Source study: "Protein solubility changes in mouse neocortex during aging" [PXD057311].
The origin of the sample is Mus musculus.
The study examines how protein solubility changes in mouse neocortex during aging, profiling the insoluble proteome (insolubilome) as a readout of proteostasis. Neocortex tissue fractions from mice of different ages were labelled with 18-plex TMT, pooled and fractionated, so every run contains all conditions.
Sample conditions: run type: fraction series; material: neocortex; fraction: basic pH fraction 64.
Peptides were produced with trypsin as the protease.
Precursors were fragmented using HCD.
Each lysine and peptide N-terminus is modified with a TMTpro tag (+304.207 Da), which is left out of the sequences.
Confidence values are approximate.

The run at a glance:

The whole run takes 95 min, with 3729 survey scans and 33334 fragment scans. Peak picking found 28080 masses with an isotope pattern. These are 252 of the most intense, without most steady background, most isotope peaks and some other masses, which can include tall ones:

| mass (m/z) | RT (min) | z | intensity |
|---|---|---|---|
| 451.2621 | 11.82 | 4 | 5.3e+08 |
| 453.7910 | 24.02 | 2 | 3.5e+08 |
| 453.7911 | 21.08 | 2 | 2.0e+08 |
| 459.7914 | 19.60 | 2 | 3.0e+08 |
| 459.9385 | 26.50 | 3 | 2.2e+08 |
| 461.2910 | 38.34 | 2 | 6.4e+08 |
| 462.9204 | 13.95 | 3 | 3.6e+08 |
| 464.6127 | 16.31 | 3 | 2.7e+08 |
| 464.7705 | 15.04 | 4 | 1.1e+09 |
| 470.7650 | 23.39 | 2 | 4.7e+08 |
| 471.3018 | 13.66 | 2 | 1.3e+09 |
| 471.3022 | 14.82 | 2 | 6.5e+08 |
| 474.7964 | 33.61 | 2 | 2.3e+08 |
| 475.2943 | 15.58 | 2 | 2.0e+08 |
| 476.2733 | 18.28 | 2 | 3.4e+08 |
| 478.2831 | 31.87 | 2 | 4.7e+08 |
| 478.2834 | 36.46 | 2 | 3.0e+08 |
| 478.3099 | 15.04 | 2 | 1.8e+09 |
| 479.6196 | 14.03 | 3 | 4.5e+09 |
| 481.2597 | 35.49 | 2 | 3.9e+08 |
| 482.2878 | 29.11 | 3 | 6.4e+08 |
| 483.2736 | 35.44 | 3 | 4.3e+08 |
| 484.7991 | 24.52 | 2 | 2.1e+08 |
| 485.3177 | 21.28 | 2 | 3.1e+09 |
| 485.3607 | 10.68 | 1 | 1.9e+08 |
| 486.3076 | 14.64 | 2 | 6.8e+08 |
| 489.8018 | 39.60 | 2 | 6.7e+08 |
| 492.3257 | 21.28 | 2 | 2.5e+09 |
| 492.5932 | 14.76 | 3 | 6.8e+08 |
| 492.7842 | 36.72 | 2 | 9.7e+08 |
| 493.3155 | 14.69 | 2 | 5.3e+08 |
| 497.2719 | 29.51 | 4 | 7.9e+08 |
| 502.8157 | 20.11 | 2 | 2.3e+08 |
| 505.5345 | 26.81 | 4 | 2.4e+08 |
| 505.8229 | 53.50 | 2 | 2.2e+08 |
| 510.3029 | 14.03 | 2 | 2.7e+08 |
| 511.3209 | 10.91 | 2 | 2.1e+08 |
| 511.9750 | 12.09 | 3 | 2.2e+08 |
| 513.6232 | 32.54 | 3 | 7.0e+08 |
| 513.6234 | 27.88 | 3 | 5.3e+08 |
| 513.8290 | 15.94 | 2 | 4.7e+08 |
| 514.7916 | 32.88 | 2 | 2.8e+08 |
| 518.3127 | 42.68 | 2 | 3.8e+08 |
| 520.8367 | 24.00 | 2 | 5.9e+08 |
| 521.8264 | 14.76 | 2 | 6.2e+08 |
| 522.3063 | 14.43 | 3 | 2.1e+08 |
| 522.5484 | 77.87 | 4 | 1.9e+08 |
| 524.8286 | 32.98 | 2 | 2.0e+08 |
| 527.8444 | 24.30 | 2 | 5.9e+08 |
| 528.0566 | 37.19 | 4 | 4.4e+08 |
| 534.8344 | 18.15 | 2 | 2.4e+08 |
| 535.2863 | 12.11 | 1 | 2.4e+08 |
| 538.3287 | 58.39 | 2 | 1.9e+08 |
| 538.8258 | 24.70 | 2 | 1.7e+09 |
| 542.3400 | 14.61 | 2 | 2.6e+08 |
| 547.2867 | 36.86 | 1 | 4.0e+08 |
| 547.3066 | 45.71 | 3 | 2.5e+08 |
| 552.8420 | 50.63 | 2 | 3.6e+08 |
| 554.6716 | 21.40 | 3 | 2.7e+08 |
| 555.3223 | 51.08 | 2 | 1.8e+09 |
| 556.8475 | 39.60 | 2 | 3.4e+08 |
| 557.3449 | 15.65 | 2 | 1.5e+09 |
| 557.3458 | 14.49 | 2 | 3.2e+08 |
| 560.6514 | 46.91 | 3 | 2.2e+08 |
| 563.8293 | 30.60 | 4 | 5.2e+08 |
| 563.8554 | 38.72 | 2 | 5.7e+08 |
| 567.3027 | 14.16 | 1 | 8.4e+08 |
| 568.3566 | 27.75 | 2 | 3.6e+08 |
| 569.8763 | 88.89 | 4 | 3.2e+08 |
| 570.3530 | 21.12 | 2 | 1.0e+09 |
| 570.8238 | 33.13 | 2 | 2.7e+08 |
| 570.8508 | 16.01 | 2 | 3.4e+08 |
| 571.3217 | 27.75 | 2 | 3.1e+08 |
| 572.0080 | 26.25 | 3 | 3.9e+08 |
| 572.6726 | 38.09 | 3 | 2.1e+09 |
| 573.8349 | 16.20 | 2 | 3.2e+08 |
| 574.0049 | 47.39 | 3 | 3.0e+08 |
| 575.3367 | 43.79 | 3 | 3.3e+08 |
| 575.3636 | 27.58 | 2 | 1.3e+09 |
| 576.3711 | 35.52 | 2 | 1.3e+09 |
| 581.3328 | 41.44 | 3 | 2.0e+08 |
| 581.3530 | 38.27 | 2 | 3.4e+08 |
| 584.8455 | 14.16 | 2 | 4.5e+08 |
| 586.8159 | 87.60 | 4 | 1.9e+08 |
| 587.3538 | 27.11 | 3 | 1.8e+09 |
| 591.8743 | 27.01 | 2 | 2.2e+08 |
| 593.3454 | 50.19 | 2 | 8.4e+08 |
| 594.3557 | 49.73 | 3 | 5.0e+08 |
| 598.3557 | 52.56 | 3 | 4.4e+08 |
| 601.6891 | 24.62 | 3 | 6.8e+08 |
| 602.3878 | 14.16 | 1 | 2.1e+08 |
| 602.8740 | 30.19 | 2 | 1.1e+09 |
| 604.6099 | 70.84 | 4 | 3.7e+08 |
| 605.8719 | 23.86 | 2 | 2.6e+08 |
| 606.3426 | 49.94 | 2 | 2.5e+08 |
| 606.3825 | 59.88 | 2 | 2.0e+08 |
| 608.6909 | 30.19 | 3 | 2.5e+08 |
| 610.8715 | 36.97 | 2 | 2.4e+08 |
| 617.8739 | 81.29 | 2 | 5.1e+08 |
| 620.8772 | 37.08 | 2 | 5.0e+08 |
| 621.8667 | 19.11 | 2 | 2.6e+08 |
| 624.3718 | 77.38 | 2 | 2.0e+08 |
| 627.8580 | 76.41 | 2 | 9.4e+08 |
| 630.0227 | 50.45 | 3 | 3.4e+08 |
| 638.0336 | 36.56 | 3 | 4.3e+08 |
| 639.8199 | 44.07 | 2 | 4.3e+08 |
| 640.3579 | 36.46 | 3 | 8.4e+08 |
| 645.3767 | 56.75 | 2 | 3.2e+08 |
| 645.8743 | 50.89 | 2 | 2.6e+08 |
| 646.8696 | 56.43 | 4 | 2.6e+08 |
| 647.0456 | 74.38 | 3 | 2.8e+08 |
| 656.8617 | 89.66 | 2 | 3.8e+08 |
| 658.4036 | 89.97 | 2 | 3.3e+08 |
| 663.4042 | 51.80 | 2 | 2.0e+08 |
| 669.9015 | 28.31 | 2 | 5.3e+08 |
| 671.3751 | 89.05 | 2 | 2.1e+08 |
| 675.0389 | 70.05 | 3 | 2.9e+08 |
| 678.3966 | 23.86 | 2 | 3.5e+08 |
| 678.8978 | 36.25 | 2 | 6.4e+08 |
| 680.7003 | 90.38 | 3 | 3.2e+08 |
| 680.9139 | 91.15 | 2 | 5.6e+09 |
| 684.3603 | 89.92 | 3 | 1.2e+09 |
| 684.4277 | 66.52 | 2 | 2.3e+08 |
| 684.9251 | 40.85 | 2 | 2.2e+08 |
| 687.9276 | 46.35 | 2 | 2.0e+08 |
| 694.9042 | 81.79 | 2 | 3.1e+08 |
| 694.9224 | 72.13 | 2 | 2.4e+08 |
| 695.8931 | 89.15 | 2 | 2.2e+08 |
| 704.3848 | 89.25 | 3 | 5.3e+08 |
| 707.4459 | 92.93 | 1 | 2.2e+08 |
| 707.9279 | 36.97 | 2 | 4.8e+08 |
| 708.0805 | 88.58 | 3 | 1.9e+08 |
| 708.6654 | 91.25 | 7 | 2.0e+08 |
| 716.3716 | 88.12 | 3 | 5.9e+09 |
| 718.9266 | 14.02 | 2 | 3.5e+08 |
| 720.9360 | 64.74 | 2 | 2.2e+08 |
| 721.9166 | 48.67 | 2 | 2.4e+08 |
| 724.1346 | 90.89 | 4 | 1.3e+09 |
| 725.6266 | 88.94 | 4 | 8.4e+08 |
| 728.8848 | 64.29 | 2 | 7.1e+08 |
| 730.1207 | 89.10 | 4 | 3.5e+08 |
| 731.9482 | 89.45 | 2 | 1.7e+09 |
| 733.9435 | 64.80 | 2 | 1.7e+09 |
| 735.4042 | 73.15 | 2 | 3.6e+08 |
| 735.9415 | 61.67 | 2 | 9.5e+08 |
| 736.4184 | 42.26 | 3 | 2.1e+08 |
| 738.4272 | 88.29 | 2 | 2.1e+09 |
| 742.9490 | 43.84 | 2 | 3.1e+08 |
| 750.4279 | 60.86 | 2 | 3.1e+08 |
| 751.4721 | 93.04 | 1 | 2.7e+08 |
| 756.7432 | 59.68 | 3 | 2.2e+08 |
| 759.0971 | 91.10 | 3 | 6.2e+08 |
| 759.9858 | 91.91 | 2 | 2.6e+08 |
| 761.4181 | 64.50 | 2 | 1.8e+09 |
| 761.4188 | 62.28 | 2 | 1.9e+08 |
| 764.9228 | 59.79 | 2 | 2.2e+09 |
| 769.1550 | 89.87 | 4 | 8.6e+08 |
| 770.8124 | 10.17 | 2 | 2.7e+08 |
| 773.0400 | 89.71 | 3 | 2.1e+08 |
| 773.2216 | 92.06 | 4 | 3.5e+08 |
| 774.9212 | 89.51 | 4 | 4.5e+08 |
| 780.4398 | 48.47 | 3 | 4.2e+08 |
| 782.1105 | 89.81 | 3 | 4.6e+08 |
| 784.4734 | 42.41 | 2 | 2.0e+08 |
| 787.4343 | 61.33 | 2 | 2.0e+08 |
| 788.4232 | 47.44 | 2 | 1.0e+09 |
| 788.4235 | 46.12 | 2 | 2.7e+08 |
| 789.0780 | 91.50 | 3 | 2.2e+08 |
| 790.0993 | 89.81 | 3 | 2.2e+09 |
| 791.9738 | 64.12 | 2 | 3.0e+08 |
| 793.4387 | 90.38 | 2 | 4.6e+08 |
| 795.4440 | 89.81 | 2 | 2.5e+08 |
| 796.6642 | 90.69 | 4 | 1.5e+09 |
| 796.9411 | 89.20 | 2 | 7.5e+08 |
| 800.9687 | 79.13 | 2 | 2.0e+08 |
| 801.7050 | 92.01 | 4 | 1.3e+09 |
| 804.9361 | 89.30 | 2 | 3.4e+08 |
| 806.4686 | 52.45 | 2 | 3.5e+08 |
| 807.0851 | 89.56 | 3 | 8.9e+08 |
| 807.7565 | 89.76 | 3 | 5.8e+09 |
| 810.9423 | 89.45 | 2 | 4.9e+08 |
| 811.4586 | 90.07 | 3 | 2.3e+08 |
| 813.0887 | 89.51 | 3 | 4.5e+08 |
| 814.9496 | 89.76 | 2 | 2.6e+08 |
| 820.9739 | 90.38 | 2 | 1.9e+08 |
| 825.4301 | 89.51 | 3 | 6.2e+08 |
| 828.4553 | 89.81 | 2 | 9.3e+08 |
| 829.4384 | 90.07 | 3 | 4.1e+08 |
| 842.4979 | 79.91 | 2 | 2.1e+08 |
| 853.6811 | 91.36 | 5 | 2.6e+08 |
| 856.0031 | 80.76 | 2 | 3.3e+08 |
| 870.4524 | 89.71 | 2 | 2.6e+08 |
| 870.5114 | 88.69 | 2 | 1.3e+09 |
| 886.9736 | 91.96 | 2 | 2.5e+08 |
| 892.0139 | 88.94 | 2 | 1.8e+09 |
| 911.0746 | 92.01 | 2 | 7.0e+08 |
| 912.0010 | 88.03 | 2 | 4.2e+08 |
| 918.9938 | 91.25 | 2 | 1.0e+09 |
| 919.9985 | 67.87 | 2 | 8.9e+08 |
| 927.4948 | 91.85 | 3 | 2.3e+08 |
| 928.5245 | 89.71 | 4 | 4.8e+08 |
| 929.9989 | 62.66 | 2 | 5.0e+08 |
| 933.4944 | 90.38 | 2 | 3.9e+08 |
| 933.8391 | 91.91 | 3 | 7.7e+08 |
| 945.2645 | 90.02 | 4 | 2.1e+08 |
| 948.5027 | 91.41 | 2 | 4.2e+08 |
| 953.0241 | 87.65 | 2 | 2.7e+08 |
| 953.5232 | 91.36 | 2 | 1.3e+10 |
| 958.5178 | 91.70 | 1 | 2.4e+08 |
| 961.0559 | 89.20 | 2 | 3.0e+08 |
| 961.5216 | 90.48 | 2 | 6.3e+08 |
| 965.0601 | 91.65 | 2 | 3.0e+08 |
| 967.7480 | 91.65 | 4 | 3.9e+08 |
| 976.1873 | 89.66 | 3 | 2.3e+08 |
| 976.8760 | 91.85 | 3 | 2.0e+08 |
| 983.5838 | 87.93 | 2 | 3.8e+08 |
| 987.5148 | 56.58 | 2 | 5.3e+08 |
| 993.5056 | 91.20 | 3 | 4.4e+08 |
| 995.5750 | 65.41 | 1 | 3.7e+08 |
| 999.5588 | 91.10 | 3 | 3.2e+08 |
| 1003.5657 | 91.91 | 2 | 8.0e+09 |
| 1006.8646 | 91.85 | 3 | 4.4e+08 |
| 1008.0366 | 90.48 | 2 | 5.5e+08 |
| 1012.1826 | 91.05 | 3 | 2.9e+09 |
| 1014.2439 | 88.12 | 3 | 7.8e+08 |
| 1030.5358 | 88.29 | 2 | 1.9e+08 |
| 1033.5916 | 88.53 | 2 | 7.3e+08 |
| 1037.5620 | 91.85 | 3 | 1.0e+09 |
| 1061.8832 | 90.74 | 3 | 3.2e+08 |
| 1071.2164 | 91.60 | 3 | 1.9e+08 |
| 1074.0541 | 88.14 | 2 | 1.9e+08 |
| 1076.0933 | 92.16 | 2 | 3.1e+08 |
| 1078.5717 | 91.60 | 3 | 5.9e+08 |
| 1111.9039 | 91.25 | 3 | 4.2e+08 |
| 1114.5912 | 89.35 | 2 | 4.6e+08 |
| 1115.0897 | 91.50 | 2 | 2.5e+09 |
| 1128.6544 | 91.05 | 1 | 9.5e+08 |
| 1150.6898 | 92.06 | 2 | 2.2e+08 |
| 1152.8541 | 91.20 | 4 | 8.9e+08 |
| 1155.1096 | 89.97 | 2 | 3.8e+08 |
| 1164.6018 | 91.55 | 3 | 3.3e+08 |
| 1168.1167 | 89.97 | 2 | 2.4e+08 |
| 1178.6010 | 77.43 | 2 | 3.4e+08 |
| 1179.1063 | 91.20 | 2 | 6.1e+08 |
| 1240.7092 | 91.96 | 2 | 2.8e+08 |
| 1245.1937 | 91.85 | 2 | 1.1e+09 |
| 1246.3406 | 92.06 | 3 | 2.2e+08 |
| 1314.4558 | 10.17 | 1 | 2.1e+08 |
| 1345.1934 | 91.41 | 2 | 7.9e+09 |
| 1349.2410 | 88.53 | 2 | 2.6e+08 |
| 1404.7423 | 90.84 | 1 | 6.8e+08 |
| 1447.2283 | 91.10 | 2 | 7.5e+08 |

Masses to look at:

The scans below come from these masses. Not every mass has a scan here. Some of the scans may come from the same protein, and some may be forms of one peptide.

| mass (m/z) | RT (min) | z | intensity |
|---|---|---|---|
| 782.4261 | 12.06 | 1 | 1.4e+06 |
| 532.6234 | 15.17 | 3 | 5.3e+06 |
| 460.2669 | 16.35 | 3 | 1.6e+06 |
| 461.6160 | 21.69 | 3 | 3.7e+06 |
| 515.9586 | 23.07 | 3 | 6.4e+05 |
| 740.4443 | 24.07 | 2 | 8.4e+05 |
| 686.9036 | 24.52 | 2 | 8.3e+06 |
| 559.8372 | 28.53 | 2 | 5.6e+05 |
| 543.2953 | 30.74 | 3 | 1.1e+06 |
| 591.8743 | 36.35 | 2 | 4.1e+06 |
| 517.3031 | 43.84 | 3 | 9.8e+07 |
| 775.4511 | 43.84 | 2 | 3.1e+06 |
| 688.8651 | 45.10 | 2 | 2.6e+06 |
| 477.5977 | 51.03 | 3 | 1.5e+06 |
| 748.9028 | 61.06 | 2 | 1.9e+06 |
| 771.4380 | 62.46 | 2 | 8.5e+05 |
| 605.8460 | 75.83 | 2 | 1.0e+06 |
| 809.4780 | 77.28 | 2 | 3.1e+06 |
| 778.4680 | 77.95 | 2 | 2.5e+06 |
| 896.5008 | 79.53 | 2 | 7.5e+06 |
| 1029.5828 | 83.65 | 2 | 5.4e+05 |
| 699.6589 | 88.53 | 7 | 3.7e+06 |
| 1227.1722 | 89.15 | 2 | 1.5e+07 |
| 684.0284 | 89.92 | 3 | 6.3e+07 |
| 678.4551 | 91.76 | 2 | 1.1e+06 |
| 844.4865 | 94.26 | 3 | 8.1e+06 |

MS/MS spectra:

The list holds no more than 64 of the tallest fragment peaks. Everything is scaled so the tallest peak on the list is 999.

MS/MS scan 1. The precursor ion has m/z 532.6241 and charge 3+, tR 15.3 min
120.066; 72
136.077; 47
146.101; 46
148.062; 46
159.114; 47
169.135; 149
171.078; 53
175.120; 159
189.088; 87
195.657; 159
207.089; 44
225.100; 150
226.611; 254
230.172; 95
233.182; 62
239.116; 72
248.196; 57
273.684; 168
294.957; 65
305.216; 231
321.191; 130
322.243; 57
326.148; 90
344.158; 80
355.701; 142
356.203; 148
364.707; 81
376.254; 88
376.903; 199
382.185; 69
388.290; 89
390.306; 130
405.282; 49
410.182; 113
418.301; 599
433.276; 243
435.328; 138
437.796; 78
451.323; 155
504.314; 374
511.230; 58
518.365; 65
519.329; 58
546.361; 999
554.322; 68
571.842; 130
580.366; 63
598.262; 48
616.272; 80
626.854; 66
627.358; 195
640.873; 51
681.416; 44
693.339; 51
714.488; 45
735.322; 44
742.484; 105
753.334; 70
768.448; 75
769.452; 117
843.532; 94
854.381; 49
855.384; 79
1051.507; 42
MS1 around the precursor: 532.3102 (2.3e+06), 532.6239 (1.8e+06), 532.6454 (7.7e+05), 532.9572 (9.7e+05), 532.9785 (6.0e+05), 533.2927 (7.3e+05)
Identified fragments: y1 = 120.066 | y3 = 344.158 | y6 = 616.272 | y7 = 753.334 | y8 = 854.381 | b1 = 418.301 | b2 = 546.361 | b4 = 742.484 | b5 = 843.532 | b9²⁺ = 626.854 | y2-H2O = 189.088 | y3-H2O = 326.148 | y5-H2O = 511.230 | y6-H2O = 598.262 | y7-H2O = 735.322 | a1 = 390.306 | a2 = 518.365 | a4 = 714.488 | int HSGQ = 410.182 | cleaved tag = 305.216
Interpretation: IQPVTHSGQHST [99%]
From: D(1A) dopamine receptor (Drd1, Q61616)

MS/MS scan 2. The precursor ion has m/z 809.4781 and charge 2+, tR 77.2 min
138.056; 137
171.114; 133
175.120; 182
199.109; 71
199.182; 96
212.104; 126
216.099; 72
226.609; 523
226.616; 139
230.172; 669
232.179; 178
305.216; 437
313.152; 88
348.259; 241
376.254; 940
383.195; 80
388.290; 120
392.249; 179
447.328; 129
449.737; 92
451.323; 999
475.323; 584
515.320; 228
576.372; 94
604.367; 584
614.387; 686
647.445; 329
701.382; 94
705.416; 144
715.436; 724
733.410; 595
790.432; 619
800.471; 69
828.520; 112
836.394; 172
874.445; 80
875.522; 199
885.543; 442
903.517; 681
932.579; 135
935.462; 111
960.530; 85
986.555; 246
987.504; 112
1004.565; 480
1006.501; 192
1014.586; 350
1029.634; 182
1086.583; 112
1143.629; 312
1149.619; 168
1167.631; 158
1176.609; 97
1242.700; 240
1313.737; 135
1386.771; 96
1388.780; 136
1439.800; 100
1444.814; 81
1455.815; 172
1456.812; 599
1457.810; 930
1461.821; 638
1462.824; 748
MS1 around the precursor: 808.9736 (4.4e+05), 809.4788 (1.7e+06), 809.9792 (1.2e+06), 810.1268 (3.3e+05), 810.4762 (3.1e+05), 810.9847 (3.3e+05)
Identified fragments: y1 = 451.323 | y2 = 614.387 | y3 = 715.436 | y4 = 828.520 | y5 = 885.543 | y6 = 1014.586 | y7 = 1143.629 | y8 = 1242.700 | b1 = 376.254 | b2 = 475.323 | b3 = 604.367 | b4 = 733.410 | b5 = 790.432 | b6 = 903.517 | b7 = 1004.565 | b8 = 1167.631 | b7-H2O = 986.555 | b8-H2O = 1149.619 | a1 = 348.259 | a2 = 447.328 | a3 = 576.372 | a4 = 705.416 | a6 = 875.522 | prec-H2O²⁺ = 800.471 | int GL = 171.114 | cleaved tag = 305.216
Interpretation: AVEEGLTYK [99%]
From: RRP12-like protein (Rrp12, Q6P5B0)
Probable second peptide in the scan: SPPDQSAVPNTPPSTPVK (3+, m/z 809.79): y3 = 647.445 | b4 = 701.382 | y6 = 932.579 | y7 = 1029.634 | b8 = 1086.583

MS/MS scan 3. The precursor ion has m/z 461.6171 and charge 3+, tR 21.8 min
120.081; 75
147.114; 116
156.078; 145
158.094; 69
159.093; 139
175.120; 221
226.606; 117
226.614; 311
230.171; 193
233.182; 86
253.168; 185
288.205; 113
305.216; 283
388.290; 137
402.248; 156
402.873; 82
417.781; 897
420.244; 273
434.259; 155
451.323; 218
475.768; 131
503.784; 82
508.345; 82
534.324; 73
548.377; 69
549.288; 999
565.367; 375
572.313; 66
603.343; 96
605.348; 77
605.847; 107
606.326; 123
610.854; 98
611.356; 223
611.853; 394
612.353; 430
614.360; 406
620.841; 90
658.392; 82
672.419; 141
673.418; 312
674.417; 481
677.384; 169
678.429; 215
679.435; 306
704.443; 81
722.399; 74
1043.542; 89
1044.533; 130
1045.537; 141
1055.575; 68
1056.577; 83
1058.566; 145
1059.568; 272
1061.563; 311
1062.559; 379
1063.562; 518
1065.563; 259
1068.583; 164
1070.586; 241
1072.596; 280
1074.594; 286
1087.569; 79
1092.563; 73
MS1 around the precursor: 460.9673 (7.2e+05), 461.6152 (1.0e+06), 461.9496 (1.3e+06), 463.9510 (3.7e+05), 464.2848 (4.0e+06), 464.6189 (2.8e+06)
Identified fragments: y1 = 451.323 | y2 = 508.345 | y3 = 565.367 | y5²⁺ = 417.781 | b1 = 434.259 | b2 = 549.288 | y4-NH3 = 704.443 | cleaved tag = 305.216
Interpretation: EDLRGGK [95%]
From: Dual specificity testis-specific protein kinase 1 (Tesk1, O70146)

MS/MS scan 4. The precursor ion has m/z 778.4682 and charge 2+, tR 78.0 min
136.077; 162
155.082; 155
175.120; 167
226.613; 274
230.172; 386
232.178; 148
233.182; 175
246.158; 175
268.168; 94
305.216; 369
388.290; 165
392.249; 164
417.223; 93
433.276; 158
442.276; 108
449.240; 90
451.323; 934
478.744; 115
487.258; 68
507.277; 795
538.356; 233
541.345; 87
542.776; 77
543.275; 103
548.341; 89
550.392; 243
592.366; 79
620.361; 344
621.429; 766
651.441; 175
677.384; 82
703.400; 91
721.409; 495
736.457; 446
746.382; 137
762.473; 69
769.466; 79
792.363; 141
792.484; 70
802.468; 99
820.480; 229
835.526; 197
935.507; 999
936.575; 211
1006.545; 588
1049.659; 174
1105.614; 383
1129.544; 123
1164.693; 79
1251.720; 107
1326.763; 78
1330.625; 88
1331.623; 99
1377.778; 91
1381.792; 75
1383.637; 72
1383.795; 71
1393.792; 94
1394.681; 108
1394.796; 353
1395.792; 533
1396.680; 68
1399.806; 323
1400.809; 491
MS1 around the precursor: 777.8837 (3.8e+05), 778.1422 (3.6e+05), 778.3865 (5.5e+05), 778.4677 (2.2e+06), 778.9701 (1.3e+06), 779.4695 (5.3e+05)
Identified fragments: y1 = 451.323 | y2 = 550.392 | y3 = 621.429 | y4 = 736.457 | y5 = 835.526 | y6 = 936.575 | y7 = 1049.659 | y8 = 1164.693 | b1 = 392.249 | b2 = 507.277 | b3 = 620.361 | b4 = 721.409 | b5 = 820.480 | b6 = 935.507 | b7 = 1006.545 | b8 = 1105.614 | b4-H2O = 703.400 | b5-H2O = 802.468 | a3 = 592.366 | a5 = 792.484 | prec-H2O²⁺ = 769.466 | cleaved tag = 305.216
Interpretation: SDLTVDAVK [99%]
From: RRP12-like protein (Rrp12, Q6P5B0)

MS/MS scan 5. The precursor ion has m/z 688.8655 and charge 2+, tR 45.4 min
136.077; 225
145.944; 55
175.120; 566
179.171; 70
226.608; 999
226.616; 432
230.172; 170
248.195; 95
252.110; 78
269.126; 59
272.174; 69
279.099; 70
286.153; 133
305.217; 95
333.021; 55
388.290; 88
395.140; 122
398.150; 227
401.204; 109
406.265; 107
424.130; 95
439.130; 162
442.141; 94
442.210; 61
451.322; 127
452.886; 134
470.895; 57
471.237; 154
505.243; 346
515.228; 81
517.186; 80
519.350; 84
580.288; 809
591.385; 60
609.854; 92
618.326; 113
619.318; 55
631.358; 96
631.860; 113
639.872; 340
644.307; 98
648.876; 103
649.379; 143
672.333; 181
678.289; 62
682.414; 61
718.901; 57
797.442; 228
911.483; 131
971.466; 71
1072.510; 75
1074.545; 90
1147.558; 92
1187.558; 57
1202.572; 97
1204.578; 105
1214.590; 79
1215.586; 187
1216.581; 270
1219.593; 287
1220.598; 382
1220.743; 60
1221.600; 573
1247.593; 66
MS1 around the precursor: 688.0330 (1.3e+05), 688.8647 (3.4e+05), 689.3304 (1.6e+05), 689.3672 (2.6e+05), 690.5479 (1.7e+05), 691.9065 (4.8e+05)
Identified fragments: y1 = 175.120 | y4 = 580.288 | y7 = 971.466 | b1 = 406.265 | b2 = 519.350 | b3 = 682.414 | b4 = 797.442 | b5 = 911.483 | b6 = 1074.545 | y2-NH3 = 286.153 | y5-NH3 = 678.289 | imm(Y) = 136.077 | cleaved tag = 305.217
Interpretation: TLYDNYQR [99%]
From: Amyloid beta A4 precursor protein-binding family B member 1-interacting protein (Apbb1ip, Q8R5A3)

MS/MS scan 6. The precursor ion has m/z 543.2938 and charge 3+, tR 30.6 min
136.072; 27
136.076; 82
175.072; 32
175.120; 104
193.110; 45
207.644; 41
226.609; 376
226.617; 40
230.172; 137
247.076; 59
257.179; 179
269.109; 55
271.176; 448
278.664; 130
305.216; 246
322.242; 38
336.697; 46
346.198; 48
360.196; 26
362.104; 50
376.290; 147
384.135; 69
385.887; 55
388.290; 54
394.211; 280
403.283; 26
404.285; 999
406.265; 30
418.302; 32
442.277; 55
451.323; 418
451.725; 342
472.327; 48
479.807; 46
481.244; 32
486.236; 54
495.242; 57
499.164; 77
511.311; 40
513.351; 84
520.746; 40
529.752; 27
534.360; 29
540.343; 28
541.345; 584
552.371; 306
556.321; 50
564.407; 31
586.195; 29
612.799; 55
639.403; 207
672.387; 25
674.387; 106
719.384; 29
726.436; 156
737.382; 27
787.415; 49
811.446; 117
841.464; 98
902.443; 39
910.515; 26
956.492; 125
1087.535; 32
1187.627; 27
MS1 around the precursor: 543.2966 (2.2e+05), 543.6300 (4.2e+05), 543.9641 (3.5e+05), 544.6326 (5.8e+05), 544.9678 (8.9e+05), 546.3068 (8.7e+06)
Identified fragments: y1 = 451.323 | y2 = 552.371 | y3 = 639.403 | y4 = 726.436 | y5 = 841.464 | y6 = 956.492 | y7 = 1087.535 | y8²⁺ = 612.799 | b1 = 404.285 | b2 = 541.345 | b2²⁺ = 271.176 | b3 = 672.387 | b3²⁺ = 336.697 | b4 = 787.415 | b4²⁺ = 394.211 | b5 = 902.443 | b5²⁺ = 451.725 | b6²⁺ = 495.242 | y2-H2O = 534.360 | b6-H2O²⁺ = 486.236 | b7-H2O²⁺ = 529.752 | a1 = 376.290 | a2 = 513.351 | int SS = 175.072 | int MD = 247.076 | int HM = 269.109 | int MDD = 362.104 | int HMD = 384.135 | int HMDD = 499.164 | cleaved tag = 305.216
Interpretation: VHMDDSSTK [99%]
From: Amyloid beta A4 precursor protein-binding family B member 1-interacting protein (Apbb1ip, Q8R5A3)

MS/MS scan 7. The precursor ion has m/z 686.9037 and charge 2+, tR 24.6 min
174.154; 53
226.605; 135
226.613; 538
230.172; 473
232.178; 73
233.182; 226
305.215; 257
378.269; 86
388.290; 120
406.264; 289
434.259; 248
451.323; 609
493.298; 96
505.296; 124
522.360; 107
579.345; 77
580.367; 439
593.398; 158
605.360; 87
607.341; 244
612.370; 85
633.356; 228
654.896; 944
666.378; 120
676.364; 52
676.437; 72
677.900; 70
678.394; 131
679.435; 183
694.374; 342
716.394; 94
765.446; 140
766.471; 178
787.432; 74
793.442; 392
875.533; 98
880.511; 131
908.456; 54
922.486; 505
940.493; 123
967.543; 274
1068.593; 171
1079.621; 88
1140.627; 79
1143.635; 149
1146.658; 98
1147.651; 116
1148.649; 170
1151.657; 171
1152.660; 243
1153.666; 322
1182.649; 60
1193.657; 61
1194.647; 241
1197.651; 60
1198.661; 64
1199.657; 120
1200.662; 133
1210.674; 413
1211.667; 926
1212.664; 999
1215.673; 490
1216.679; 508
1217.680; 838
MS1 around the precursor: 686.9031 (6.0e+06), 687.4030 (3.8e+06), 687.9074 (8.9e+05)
Identified fragments: y1 = 451.323 | y2 = 580.367 | y3 = 679.435 | y4 = 766.471 | y5 = 880.511 | y6 = 967.543 | b1 = 406.264 | b2 = 493.298 | b3 = 607.341 | b4 = 694.374 | b5 = 793.442 | b6 = 922.486 | b4-H2O = 676.364 | a1 = 378.269 | a3 = 579.345 | a4 = 666.378 | a5 = 765.446 | prec-H2O²⁺ = 677.900 | prec-NH3²⁺ = 678.394 | cleaved tag = 305.215
Interpretation: TSNSVEK [99%]
From: Breast carcinoma-amplified sequence 1 homolog (Bcas1, Q80YN3)

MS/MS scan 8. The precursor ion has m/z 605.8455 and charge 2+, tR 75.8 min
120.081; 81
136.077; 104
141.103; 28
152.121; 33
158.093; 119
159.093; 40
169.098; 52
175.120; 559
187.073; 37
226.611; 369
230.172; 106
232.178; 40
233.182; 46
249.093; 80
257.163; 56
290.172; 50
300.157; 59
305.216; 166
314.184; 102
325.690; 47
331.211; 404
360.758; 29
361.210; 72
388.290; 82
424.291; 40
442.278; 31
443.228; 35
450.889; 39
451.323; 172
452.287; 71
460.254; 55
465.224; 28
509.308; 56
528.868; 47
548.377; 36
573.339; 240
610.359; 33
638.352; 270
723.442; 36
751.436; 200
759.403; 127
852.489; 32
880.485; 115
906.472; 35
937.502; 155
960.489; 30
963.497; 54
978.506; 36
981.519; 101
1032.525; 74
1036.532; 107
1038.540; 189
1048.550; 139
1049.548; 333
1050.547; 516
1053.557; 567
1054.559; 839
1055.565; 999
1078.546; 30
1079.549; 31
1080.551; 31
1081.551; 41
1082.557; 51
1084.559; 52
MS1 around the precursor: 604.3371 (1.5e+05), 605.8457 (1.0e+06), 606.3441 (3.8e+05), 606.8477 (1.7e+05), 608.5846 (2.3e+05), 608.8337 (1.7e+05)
Identified fragments: y1 = 175.120 | y3 = 331.211 | y4 = 460.254 | y5 = 573.339 | y7 = 759.403 | b1 = 452.287 | b2 = 509.308 | b3 = 638.352 | b4 = 751.436 | b5 = 880.485 | b6 = 937.502 | y1-NH3 = 158.093 | y2-NH3 = 257.163 | y3-NH3 = 314.184 | y4-NH3 = 443.228 | a1 = 424.291 | a3 = 610.359 | a4 = 723.442 | a5 = 852.489 | int GEL = 300.157 | imm(F) = 120.081 | cleaved tag = 305.216
Interpretation: FGELEGVR [99%]
From: Cytidine and dCMP deaminase domain-containing protein 1 (Cdadc1, Q8BMD5)

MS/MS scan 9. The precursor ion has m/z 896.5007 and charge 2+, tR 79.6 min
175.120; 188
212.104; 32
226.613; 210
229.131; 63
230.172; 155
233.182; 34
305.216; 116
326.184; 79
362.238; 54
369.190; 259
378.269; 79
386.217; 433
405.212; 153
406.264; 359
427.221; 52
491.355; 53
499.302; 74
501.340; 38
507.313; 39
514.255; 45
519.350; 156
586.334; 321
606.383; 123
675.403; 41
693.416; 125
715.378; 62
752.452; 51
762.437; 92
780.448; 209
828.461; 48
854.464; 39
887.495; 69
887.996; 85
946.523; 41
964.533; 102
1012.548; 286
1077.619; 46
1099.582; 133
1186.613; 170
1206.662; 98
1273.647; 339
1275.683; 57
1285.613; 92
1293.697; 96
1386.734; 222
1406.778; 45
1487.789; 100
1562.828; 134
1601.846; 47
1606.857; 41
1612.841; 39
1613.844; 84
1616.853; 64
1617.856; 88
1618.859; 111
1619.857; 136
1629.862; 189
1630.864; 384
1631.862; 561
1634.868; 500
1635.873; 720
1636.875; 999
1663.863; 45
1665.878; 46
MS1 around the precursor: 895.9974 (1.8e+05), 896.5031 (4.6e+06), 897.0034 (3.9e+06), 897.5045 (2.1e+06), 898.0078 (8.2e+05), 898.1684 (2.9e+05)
Identified fragments: y1 = 175.120 | y4 = 386.217 | y5 = 499.302 | y6 = 586.334 | y7 = 715.378 | y8 = 828.461 | y10 = 1012.548 | y11 = 1099.582 | y12 = 1186.613 | y13 = 1273.647 | y14 = 1386.734 | b1 = 406.264 | b2 = 519.350 | b3 = 606.383 | b4 = 693.416 | b5 = 780.448 | b7 = 964.533 | b8 = 1077.619 | b9 = 1206.662 | b10 = 1293.697 | b11 = 1406.778 | y4-NH3 = 369.190 | b2-H2O = 501.340 | b4-H2O = 675.403 | b5-H2O = 762.437 | b7-H2O = 946.523 | b10-H2O = 1275.683 | a1 = 378.269 | a2 = 491.355 | a5 = 752.452 | prec-H2O²⁺ = 887.495 | int PGG = 212.104 | int PSIE = 427.221 | int PSIES = 514.255 | cleaved tag = 305.216 | prec-H2O²⁺ 13C = 887.996
Interpretation: TISSSPSIESLPGGR [99%]
From: TBC1 domain family member 5 (Tbc1d5, Q80XQ2)

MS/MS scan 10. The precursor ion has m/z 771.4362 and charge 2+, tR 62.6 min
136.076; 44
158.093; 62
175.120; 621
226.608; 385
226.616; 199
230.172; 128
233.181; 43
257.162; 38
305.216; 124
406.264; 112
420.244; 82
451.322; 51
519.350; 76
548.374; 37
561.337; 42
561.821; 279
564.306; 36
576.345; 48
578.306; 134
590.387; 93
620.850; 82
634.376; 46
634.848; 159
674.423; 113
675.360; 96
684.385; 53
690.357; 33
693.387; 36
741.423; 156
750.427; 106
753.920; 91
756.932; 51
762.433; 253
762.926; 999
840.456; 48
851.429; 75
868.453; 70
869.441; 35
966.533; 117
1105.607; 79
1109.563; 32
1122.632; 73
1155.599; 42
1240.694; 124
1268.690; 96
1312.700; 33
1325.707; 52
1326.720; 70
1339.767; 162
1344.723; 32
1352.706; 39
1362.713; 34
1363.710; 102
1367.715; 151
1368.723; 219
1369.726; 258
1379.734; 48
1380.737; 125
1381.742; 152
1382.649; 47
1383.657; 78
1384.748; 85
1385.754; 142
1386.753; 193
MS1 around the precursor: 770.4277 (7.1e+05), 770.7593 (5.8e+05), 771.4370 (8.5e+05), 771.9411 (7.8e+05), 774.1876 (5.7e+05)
Identified fragments: y1 = 175.120 | y5 = 561.337 | y6 = 674.423 | y8 = 966.533 | y9 = 1122.632 | y9²⁺ = 561.821 | b1 = 420.244 | b2 = 576.345 | b4 = 868.453 | b7 = 1155.599 | b7²⁺ = 578.306 | b8 = 1268.690 | b8²⁺ = 634.848 | b9²⁺ = 684.385 | y1-NH3 = 158.093 | y2-NH3 = 257.162 | y9-NH3 = 1105.607 | b4-NH3 = 851.429 | a4 = 840.456 | a8 = 1240.694 | prec-H2O²⁺ = 762.433 | prec-NH3²⁺ = 762.926 | imm(Y) = 136.076 | cleaved tag = 305.216
Interpretation: DRYEISSLVR [99%]
From: Aggrecan core protein (Acan, Q61282)

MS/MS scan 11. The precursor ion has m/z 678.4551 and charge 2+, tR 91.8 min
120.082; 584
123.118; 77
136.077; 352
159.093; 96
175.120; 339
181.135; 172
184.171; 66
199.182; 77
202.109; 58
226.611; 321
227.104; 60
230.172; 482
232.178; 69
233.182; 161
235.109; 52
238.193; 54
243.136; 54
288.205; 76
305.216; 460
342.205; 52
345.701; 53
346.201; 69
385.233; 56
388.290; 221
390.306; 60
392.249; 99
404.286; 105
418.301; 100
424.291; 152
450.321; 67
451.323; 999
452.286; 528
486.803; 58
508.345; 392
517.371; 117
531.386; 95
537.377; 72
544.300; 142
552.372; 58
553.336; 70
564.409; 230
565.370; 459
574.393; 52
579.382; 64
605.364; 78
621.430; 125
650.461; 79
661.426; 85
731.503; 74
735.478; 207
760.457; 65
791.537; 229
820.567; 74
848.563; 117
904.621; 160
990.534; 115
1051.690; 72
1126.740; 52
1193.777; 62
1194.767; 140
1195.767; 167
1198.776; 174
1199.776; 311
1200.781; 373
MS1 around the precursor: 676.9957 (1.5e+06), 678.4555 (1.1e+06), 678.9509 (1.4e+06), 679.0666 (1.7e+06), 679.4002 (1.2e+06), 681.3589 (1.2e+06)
Identified fragments: y1 = 451.323 | y2 = 508.345 | y3 = 621.430 | y5 = 791.537 | y6 = 904.621 | b1 = 452.286 | b2 = 565.370 | b4 = 735.478 | b5 = 848.563 | y4-NH3 = 661.426 | a1 = 424.291 | a2 = 537.377 | a3 = 650.461 | a5 = 820.567 | imm(F) = 120.082 | cleaved tag = 305.216
Interpretation: FLLGLGK [95%]
From: Cap-specific mRNA (nucleoside-2'-O-)-methyltransferase 1 (Cmtr1, Q9DBC3)

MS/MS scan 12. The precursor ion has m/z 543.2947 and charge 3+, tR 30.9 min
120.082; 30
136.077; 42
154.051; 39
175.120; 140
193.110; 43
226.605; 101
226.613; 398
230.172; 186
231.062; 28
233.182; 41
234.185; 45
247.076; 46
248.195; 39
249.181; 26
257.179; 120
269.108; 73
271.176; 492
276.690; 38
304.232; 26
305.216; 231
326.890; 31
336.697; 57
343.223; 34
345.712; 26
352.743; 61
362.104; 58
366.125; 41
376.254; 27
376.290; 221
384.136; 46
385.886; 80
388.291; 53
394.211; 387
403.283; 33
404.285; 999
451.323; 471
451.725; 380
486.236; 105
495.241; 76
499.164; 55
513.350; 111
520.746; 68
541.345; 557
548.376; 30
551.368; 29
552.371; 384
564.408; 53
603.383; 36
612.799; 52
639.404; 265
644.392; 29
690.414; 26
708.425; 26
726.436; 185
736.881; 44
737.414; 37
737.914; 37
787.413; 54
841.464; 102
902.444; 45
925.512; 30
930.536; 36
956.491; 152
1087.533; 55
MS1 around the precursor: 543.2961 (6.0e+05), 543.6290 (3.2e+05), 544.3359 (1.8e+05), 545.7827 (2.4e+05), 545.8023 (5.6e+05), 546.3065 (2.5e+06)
The same precursor as scan 6 and at about the same time. Shared peaks include that scan's y1, y2, y3, y4, y5, y6, y7 and y8²⁺.
Identified fragments: y1 = 451.323 | y2 = 552.371 | y2²⁺ = 276.690 | y3 = 639.404 | y4 = 726.436 | y5 = 841.464 | y6 = 956.491 | y7 = 1087.533 | y8²⁺ = 612.799 | b1 = 404.285 | b2 = 541.345 | b2²⁺ = 271.176 | b3²⁺ = 336.697 | b4 = 787.413 | b4²⁺ = 394.211 | b5 = 902.444 | b5²⁺ = 451.725 | b6²⁺ = 495.241 | y4-H2O = 708.425 | b6-H2O²⁺ = 486.236 | a1 = 376.290 | a2 = 513.350 | a3 = 644.392 | int DD = 231.062 | int MD = 247.076 | int HM = 269.108 | int MDD = 362.104 | int HMD = 384.136 | int HMDD = 499.164 | cleaved tag = 305.216
Interpretation: VHMDDSSTK [99%]
From: Amyloid beta A4 precursor protein-binding family B member 1-interacting protein (Apbb1ip, Q8R5A3)

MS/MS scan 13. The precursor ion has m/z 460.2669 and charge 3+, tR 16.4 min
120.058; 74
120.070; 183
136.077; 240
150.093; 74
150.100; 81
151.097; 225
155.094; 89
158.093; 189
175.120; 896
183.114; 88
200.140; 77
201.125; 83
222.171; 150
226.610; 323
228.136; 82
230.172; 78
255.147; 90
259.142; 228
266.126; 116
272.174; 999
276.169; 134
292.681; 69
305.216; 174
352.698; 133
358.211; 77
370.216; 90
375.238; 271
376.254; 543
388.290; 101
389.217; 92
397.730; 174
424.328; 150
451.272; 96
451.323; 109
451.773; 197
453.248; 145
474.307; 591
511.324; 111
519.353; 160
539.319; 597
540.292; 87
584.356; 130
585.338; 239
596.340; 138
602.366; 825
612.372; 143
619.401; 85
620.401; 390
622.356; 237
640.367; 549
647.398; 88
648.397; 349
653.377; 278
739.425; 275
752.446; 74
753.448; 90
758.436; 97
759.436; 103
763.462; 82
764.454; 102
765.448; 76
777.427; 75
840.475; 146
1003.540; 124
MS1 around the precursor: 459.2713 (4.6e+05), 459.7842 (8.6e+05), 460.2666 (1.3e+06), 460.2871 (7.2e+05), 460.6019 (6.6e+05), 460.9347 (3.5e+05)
Identified fragments: y1 = 175.120 | y2 = 276.169 | y3 = 375.238 | y4 = 474.307 | y5 = 602.366 | y6 = 739.425 | y6²⁺ = 370.216 | y7 = 840.475 | y8 = 1003.540 | b1 = 376.254 | b2 = 539.319 | b3 = 640.367 | b4 = 777.427 | b4²⁺ = 389.217 | b5²⁺ = 453.248 | y1-NH3 = 158.093 | y2-NH3 = 259.142 | y3-NH3 = 358.211 | y5-H2O = 584.356 | y5-NH3 = 585.338 | y5-H2O²⁺ = 292.681 | b3-H2O = 622.356 | a2 = 511.324 | a3 = 612.372 | int VT-H2O = 183.114 | int QV-CO = 200.140 | int VT = 201.125 | int QV = 228.136 | int HQ = 266.126 | imm(Y) = 136.077 | cleaved tag = 305.216
Interpretation: AYTHQVVTR [99%]
From: Cyclin-dependent kinase 7 (Cdk7, Q03147)

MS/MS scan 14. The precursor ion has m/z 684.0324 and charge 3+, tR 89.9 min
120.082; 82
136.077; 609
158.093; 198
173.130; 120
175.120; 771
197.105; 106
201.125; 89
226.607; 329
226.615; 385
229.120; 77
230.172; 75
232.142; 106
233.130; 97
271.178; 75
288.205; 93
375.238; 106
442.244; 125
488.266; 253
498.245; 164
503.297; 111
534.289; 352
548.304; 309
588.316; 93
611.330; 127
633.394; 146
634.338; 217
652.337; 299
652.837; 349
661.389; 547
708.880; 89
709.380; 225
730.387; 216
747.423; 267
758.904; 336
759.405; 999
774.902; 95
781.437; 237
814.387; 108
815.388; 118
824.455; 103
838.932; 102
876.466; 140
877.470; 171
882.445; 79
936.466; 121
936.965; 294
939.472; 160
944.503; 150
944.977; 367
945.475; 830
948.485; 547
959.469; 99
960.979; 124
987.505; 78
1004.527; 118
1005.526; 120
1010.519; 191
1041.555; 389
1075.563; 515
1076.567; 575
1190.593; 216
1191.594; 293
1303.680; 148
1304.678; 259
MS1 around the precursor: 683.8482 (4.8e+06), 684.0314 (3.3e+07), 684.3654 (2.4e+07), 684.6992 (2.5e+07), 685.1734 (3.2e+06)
Identified fragments: y1 = 175.120 | y2 = 288.205 | y3 = 375.238 | y4 = 503.297 | y5 = 634.338 | y6 = 747.423 | y7 = 876.466 | y8 = 1004.527 | y9 = 1075.563 | y10 = 1190.593 | y12²⁺ = 730.387 | y13²⁺ = 758.904 | b2 = 534.289 | b6²⁺ = 488.266 | b9²⁺ = 652.337 | b10²⁺ = 708.880 | y1-NH3 = 158.093 | y2-NH3 = 271.178 | y8-NH3 = 987.505 | int DGRI = 442.244 | b9²⁺ 13C = 652.837 | y8 13C = 1005.526 | y9 13C = 1076.567 | y10 13C = 1191.594
Interpretation: NDGRIDAQEIMQSLR [98%]
From: Mitochondrial adenyl nucleotide antiporter SLC25A25 (Slc25a25, A2ASZ8)
Probable second peptide in the scan: GEGLYADPYGLLHEGR (3+, m/z 684.36): y2 = 232.142 | y4 = 498.245 | b3 = 548.304 | y5 = 611.330 | b4 = 661.389 | y7 = 781.437 | b5 = 824.455 | y8 = 944.503 | b7 = 1010.519 | y9 = 1041.555

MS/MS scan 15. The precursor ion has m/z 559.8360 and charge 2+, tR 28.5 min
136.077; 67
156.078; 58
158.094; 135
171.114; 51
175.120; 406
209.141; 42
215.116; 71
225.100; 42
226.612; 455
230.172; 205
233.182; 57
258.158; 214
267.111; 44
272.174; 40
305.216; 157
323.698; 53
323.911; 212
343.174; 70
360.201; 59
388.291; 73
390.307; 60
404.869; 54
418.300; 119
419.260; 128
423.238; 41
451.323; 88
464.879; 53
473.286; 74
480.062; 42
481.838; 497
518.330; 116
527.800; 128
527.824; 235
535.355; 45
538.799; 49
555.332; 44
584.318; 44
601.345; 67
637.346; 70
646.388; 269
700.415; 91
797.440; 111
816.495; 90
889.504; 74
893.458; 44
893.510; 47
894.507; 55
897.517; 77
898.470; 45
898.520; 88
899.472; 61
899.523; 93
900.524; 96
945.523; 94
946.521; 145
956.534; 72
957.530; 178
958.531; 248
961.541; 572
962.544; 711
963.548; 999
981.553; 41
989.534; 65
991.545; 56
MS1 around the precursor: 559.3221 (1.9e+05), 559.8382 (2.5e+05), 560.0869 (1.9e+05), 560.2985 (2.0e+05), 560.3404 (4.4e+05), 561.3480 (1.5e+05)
Identified fragments: y1 = 175.120 | y4 = 360.201 | y5 = 473.286 | y6 = 601.345 | y7 = 700.415 | b1 = 419.260 | b2 = 518.330 | b3 = 646.388 | b5 = 816.495 | y1-NH3 = 158.094 | y2-NH3 = 215.116 | y4-NH3 = 343.174 | y6-NH3 = 584.318 | cleaved tag = 305.216
Interpretation: NVQLGAGR [99%]
From: Histone-lysine N-methyltransferase 2D (Kmt2d, Q6PDK2)

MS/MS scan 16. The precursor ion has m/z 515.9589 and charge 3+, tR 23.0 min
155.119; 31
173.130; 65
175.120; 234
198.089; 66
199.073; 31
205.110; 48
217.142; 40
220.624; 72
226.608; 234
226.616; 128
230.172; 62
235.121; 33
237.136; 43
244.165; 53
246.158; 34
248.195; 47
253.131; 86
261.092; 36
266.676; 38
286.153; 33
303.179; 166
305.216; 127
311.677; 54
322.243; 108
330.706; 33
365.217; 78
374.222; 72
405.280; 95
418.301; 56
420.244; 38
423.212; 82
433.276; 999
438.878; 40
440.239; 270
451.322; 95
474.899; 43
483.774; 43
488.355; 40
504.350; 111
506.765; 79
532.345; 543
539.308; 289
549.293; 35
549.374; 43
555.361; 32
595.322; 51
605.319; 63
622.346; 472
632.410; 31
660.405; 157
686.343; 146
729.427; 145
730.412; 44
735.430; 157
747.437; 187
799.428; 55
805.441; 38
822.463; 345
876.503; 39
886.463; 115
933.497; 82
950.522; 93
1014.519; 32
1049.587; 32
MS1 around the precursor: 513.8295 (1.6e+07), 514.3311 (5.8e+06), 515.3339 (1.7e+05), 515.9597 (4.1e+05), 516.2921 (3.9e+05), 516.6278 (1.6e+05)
Identified fragments: y1 = 175.120 | y2 = 303.179 | y3 = 440.239 | y3²⁺ = 220.624 | y4 = 539.308 | y5 = 686.343 | y6 = 799.428 | y7 = 886.463 | y8 = 1014.519 | b1 = 433.276 | b2 = 532.345 | b3 = 660.405 | b4 = 747.437 | b8²⁺ = 622.346 | y2-NH3 = 286.153 | y3-NH3 = 423.212 | y6-CH4SO = 735.430 | y7-CH4SO = 822.463 | y8-CH4SO = 950.522 | y9-CH4SO = 1049.587 | b4-H2O = 729.427 | b4-NH3 = 730.412 | a1 = 405.280 | a2 = 504.350 | a3 = 632.410 | int VH = 237.136 | cleaved tag = 305.216
Interpretation: QVQSLM[Oxidation]VHQR [99%]
From: SWI/SNF-related matrix-associated actin-dependent regulator of chromatin subfamily E member 1 (Smarce1, O54941)

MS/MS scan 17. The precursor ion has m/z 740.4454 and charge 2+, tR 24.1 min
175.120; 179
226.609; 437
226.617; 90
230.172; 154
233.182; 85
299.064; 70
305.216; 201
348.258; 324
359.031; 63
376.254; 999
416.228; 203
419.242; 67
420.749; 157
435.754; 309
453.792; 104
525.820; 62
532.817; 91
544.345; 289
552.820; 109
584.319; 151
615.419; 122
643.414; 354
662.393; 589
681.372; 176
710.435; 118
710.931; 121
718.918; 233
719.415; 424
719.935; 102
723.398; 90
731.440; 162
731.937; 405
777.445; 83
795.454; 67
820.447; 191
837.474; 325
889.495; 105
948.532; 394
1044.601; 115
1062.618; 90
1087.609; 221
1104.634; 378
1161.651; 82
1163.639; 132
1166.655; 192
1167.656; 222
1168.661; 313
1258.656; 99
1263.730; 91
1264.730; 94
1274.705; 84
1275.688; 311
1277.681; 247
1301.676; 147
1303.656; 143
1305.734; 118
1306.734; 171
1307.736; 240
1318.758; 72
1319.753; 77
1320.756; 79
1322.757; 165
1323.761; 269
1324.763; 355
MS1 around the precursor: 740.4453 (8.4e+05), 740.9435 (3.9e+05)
Identified fragments: y1 = 175.120 | y4 = 416.228 | y8 = 837.474 | y8²⁺ = 419.242 | y11 = 1104.634 | y11²⁺ = 552.820 | b1 = 376.254 | b3 = 544.345 | b4 = 643.414 | y7-NH3 = 723.398 | y8-NH3 = 820.447 | y11-NH3 = 1087.609 | a1 = 348.258 | a4 = 615.419 | prec-H2O²⁺ = 731.440 | prec-NH3²⁺ = 731.937 | cleaved tag = 305.216
Interpretation: APAVPPARPGSR [90%]
From: Dynamin-1 (Dnm1, P39053)

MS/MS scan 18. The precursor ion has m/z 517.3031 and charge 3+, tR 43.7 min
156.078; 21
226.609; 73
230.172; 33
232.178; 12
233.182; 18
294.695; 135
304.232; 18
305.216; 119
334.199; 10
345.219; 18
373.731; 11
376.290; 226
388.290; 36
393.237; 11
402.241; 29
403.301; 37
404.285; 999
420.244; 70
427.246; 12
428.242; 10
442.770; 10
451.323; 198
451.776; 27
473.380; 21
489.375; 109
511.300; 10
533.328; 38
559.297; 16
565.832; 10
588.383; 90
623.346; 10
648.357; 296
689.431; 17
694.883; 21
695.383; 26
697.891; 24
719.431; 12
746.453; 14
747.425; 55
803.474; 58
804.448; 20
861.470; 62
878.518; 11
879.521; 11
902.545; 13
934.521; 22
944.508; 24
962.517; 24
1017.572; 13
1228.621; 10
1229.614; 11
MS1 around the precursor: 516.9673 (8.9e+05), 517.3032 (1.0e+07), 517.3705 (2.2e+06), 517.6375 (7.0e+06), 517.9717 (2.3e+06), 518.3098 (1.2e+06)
Identified fragments: y1 = 451.323 | y2 = 588.383 | y2²⁺ = 294.695 | y3 = 689.431 | y3²⁺ = 345.219 | y4 = 746.453 | y4²⁺ = 373.731 | y5 = 803.474 | y5²⁺ = 402.241 | y6 = 902.545 | y6²⁺ = 451.776 | y7 = 1017.572 | y8²⁺ = 565.832 | b1 = 420.244 | b2 = 533.328 | b3 = 648.357 | b4 = 747.425 | b5 = 804.448 | b6 = 861.470 | b7 = 962.517 | y5-H2O²⁺ = 393.237 | y6-H2O²⁺ = 442.770 | b7-H2O = 944.508 | a4 = 719.431 | a7 = 934.521 | prec-H2O³⁺ = 511.300 | cleaved tag = 305.216
Interpretation: DLDVGGTHK [99%]
From: DnaJ homolog subfamily B member 2 (Dnajb2, Q9QYI5)

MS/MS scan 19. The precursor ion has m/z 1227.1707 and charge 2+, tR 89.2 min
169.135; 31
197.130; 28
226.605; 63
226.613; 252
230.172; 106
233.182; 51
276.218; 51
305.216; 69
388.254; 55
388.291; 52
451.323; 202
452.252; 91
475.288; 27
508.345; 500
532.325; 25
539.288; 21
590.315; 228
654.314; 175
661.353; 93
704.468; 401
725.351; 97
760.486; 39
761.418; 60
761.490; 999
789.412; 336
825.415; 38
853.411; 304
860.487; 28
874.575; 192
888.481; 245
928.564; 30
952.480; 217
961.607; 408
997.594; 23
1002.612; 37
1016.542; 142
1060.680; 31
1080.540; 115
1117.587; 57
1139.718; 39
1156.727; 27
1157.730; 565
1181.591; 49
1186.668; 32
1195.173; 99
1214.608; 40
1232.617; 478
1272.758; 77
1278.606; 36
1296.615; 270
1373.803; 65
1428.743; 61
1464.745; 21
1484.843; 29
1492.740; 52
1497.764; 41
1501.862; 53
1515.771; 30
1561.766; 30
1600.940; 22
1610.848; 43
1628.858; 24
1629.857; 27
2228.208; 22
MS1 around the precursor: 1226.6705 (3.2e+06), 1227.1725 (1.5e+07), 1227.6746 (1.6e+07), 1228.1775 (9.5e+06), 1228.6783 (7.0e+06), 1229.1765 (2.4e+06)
Identified fragments: y1 = 451.323 | y2 = 508.345 | y4 = 704.468 | y5 = 761.490 | y6 = 874.575 | y7 = 961.607 | y8 = 1060.680 | y9 = 1157.730 | y10 = 1272.758 | y11 = 1373.803 | y12 = 1501.862 | y13 = 1600.940 | b1 = 452.252 | b2 = 539.288 | b3 = 654.314 | b4 = 725.351 | b5 = 853.411 | b6 = 952.480 | b7 = 1080.540 | b8 = 1181.591 | b9 = 1296.615 | b11 = 1492.740 | y9-H2O = 1139.718 | y12-NH3 = 1484.843 | b2-CH4SO = 475.288 | b3-CH4SO = 590.315 | b4-CH4SO = 661.353 | b5-CH4SO = 789.412 | b6-CH4SO = 888.481 | b7-CH4SO = 1016.542 | b8-CH4SO = 1117.587 | b9-CH4SO = 1232.617 | b9-H2O = 1278.606 | b11-CH4SO = 1428.743 | b12-CH4SO = 1515.771 | b12-H2O = 1561.766 | b13-CH4SO = 1628.858 | a5 = 825.415 | a11 = 1464.745 | prec-CH4SO²⁺ = 1195.173 | int PV-CO = 169.135 | int PV = 197.130 | cleaved tag = 305.216 | b13-CH4SO 13C = 1629.857
Interpretation: M[Oxidation]SDAQVQTDPVSIGPVGK [99%]
From: Breast carcinoma-amplified sequence 1 homolog (Bcas1, Q80YN3)

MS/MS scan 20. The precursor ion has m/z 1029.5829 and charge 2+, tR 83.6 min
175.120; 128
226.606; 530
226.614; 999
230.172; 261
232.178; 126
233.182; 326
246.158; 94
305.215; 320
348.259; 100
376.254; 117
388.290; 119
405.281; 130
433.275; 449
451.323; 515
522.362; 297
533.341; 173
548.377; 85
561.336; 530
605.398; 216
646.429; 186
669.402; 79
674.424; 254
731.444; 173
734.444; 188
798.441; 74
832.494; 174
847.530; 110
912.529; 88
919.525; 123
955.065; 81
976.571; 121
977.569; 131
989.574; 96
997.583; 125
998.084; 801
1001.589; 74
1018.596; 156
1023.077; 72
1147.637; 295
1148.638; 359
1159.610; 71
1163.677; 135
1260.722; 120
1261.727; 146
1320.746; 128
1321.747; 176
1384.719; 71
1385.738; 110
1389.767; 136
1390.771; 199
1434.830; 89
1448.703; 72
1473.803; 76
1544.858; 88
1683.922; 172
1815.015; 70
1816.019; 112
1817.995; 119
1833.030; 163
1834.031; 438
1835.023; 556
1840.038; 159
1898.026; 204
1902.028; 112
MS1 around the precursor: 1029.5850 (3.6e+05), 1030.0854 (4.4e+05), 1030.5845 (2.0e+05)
Identified fragments: y1 = 451.323 | y2 = 522.362 | y3 = 669.402 | y4 = 798.441 | b1 = 433.275 | b2 = 561.336 | b3 = 674.424 | b4 = 731.444 | b5 = 832.494 | b6 = 919.525 | b7 = 1018.596 | b8 = 1147.637 | b9 = 1260.722 | b10 = 1389.767 | y3-CH4SO = 605.398 | y4-CH4SO = 734.444 | y5-CH4SO = 847.530 | y6-CH4SO = 976.571 | y10-CH4SO = 1320.746 | a1 = 405.281 | a2 = 533.341 | a3 = 646.429 | prec-CH4SO²⁺ = 997.583 | cleaved tag = 305.215 | y6-CH4SO 13C = 977.569 | b8 13C = 1148.638 | b9 13C = 1261.727 | y10-CH4SO 13C = 1321.747 | b10 13C = 1390.771
Interpretation: QQLGTSVELEM[Oxidation]AK [99%]
From: Tropomodulin-3 (Tmod3, Q9JHJ0)

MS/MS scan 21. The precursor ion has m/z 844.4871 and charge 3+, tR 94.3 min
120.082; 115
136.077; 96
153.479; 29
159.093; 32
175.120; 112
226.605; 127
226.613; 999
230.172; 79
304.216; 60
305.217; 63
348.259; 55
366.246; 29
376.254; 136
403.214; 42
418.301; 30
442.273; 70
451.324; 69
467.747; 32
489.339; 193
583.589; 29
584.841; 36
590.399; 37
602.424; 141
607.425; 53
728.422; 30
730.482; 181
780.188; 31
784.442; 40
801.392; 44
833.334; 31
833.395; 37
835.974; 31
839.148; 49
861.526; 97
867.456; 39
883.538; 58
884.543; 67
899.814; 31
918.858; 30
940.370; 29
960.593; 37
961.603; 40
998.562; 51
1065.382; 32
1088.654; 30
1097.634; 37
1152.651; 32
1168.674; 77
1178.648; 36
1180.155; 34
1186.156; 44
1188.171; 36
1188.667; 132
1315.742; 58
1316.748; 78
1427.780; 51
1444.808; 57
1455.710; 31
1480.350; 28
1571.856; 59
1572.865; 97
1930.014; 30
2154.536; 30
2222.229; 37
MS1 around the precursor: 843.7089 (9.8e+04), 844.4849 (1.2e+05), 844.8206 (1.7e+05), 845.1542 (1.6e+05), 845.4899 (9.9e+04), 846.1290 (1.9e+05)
Identified fragments: y1 = 175.120 | y2 = 607.425 | y2²⁺ = 304.216 | y4 = 883.538 | y4²⁺ = 442.273 | y5 = 998.562 | y6 = 1097.634 | y7 = 1168.674 | y7²⁺ = 584.841 | y8 = 1315.742 | y10 = 1571.856 | y11²⁺ = 835.974 | y13 = 1930.014 | b1 = 376.254 | b2 = 489.339 | b3 = 602.424 | b4 = 730.482 | b5 = 861.526 | b6 = 960.593 | b7 = 1088.654 | y2-NH3 = 590.399 | a1 = 348.259 | imm(F) = 120.082 | cleaved tag = 305.217 | b6 13C = 961.603 | y8 13C = 1316.748 | y10 13C = 1572.865
Interpretation: ALLQMVQQFAVDFEKR [99%]
From: Dynamin-1 (Dnm1, P39053) (or a close relative)

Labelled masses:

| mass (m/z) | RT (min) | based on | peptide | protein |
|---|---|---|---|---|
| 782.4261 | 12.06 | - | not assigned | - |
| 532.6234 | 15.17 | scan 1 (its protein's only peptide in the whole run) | IQPVTHSGQHST | Drd1 (rests on one peptide) |
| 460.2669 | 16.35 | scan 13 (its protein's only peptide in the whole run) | AYTHQVVTR | Cdk7 (rests on one peptide) |
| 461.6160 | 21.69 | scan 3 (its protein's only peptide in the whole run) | EDLRGGK | Tesk1 (rests on one peptide) |
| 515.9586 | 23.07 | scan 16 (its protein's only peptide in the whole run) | QVQSLM[Oxidation]VHQR | Smarce1 (rests on one peptide) |
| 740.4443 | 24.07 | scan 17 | APAVPPARPGSR | Dnm1 |
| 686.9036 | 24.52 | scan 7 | TSNSVEK | Bcas1 |
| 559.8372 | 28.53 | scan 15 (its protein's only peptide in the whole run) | NVQLGAGR | Kmt2d (rests on one peptide) |
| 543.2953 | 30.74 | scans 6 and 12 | VHMDDSSTK | Apbb1ip |
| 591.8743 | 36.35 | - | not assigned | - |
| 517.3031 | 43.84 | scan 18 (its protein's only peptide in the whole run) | DLDVGGTHK | Dnajb2 (rests on one peptide) |
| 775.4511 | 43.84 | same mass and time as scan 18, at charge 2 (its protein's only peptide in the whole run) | DLDVGGTHK | Dnajb2 (rests on one peptide) |
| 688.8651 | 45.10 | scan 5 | TLYDNYQR | Apbb1ip |
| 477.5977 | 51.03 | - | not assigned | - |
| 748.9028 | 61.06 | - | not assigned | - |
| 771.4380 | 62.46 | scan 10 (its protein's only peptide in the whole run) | DRYEISSLVR | Acan (rests on one peptide) |
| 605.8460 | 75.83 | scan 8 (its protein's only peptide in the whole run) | FGELEGVR | Cdadc1 (rests on one peptide) |
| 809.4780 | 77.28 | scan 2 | AVEEGLTYK | Rrp12 |
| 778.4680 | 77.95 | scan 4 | SDLTVDAVK | Rrp12 |
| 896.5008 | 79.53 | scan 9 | TISSSPSIESLPGGR | Tbc1d5 |
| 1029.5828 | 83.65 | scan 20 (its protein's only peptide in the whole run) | QQLGTSVELEM[Oxidation]AK | Tmod3 (rests on one peptide) |
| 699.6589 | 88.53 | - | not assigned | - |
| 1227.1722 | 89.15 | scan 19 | M[Oxidation]SDAQVQTDPVSIGPVGK | Bcas1 |
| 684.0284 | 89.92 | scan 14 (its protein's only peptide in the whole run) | NDGRIDAQEIMQSLR | Slc25a25 (rests on one peptide) |
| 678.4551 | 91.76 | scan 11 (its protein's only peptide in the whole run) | FLLGLGK | Cmtr1 (rests on one peptide) |
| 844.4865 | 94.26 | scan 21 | ALLQMVQQFAVDFEKR | Dnm1 (or a close relative) |

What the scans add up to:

- Scans 2 and 4: 2 peptides of RRP12-like protein (Rrp12, Q6P5B0). These scans cover residues 49-57 and 475-483 of its 1295 residues.
- Scans 5, 6 and 12: 2 peptides of Amyloid beta A4 precursor protein-binding family B member 1-interacting protein (Apbb1ip, Q8R5A3). These scans cover residues 185-193 and 425-432 of its 670 residues.
- Scans 7 and 19: 2 peptides of Breast carcinoma-amplified sequence 1 homolog (Bcas1, Q80YN3). These scans cover residues 516-522 and 614-631 of its 633 residues.
- Scans 17 and 21: 2 peptides of Dynamin-1 (Dnm1, P39053). These scans cover residues 328-343 and 785-796 of its 867 residues. 1 of the peptides could also come from a close relative.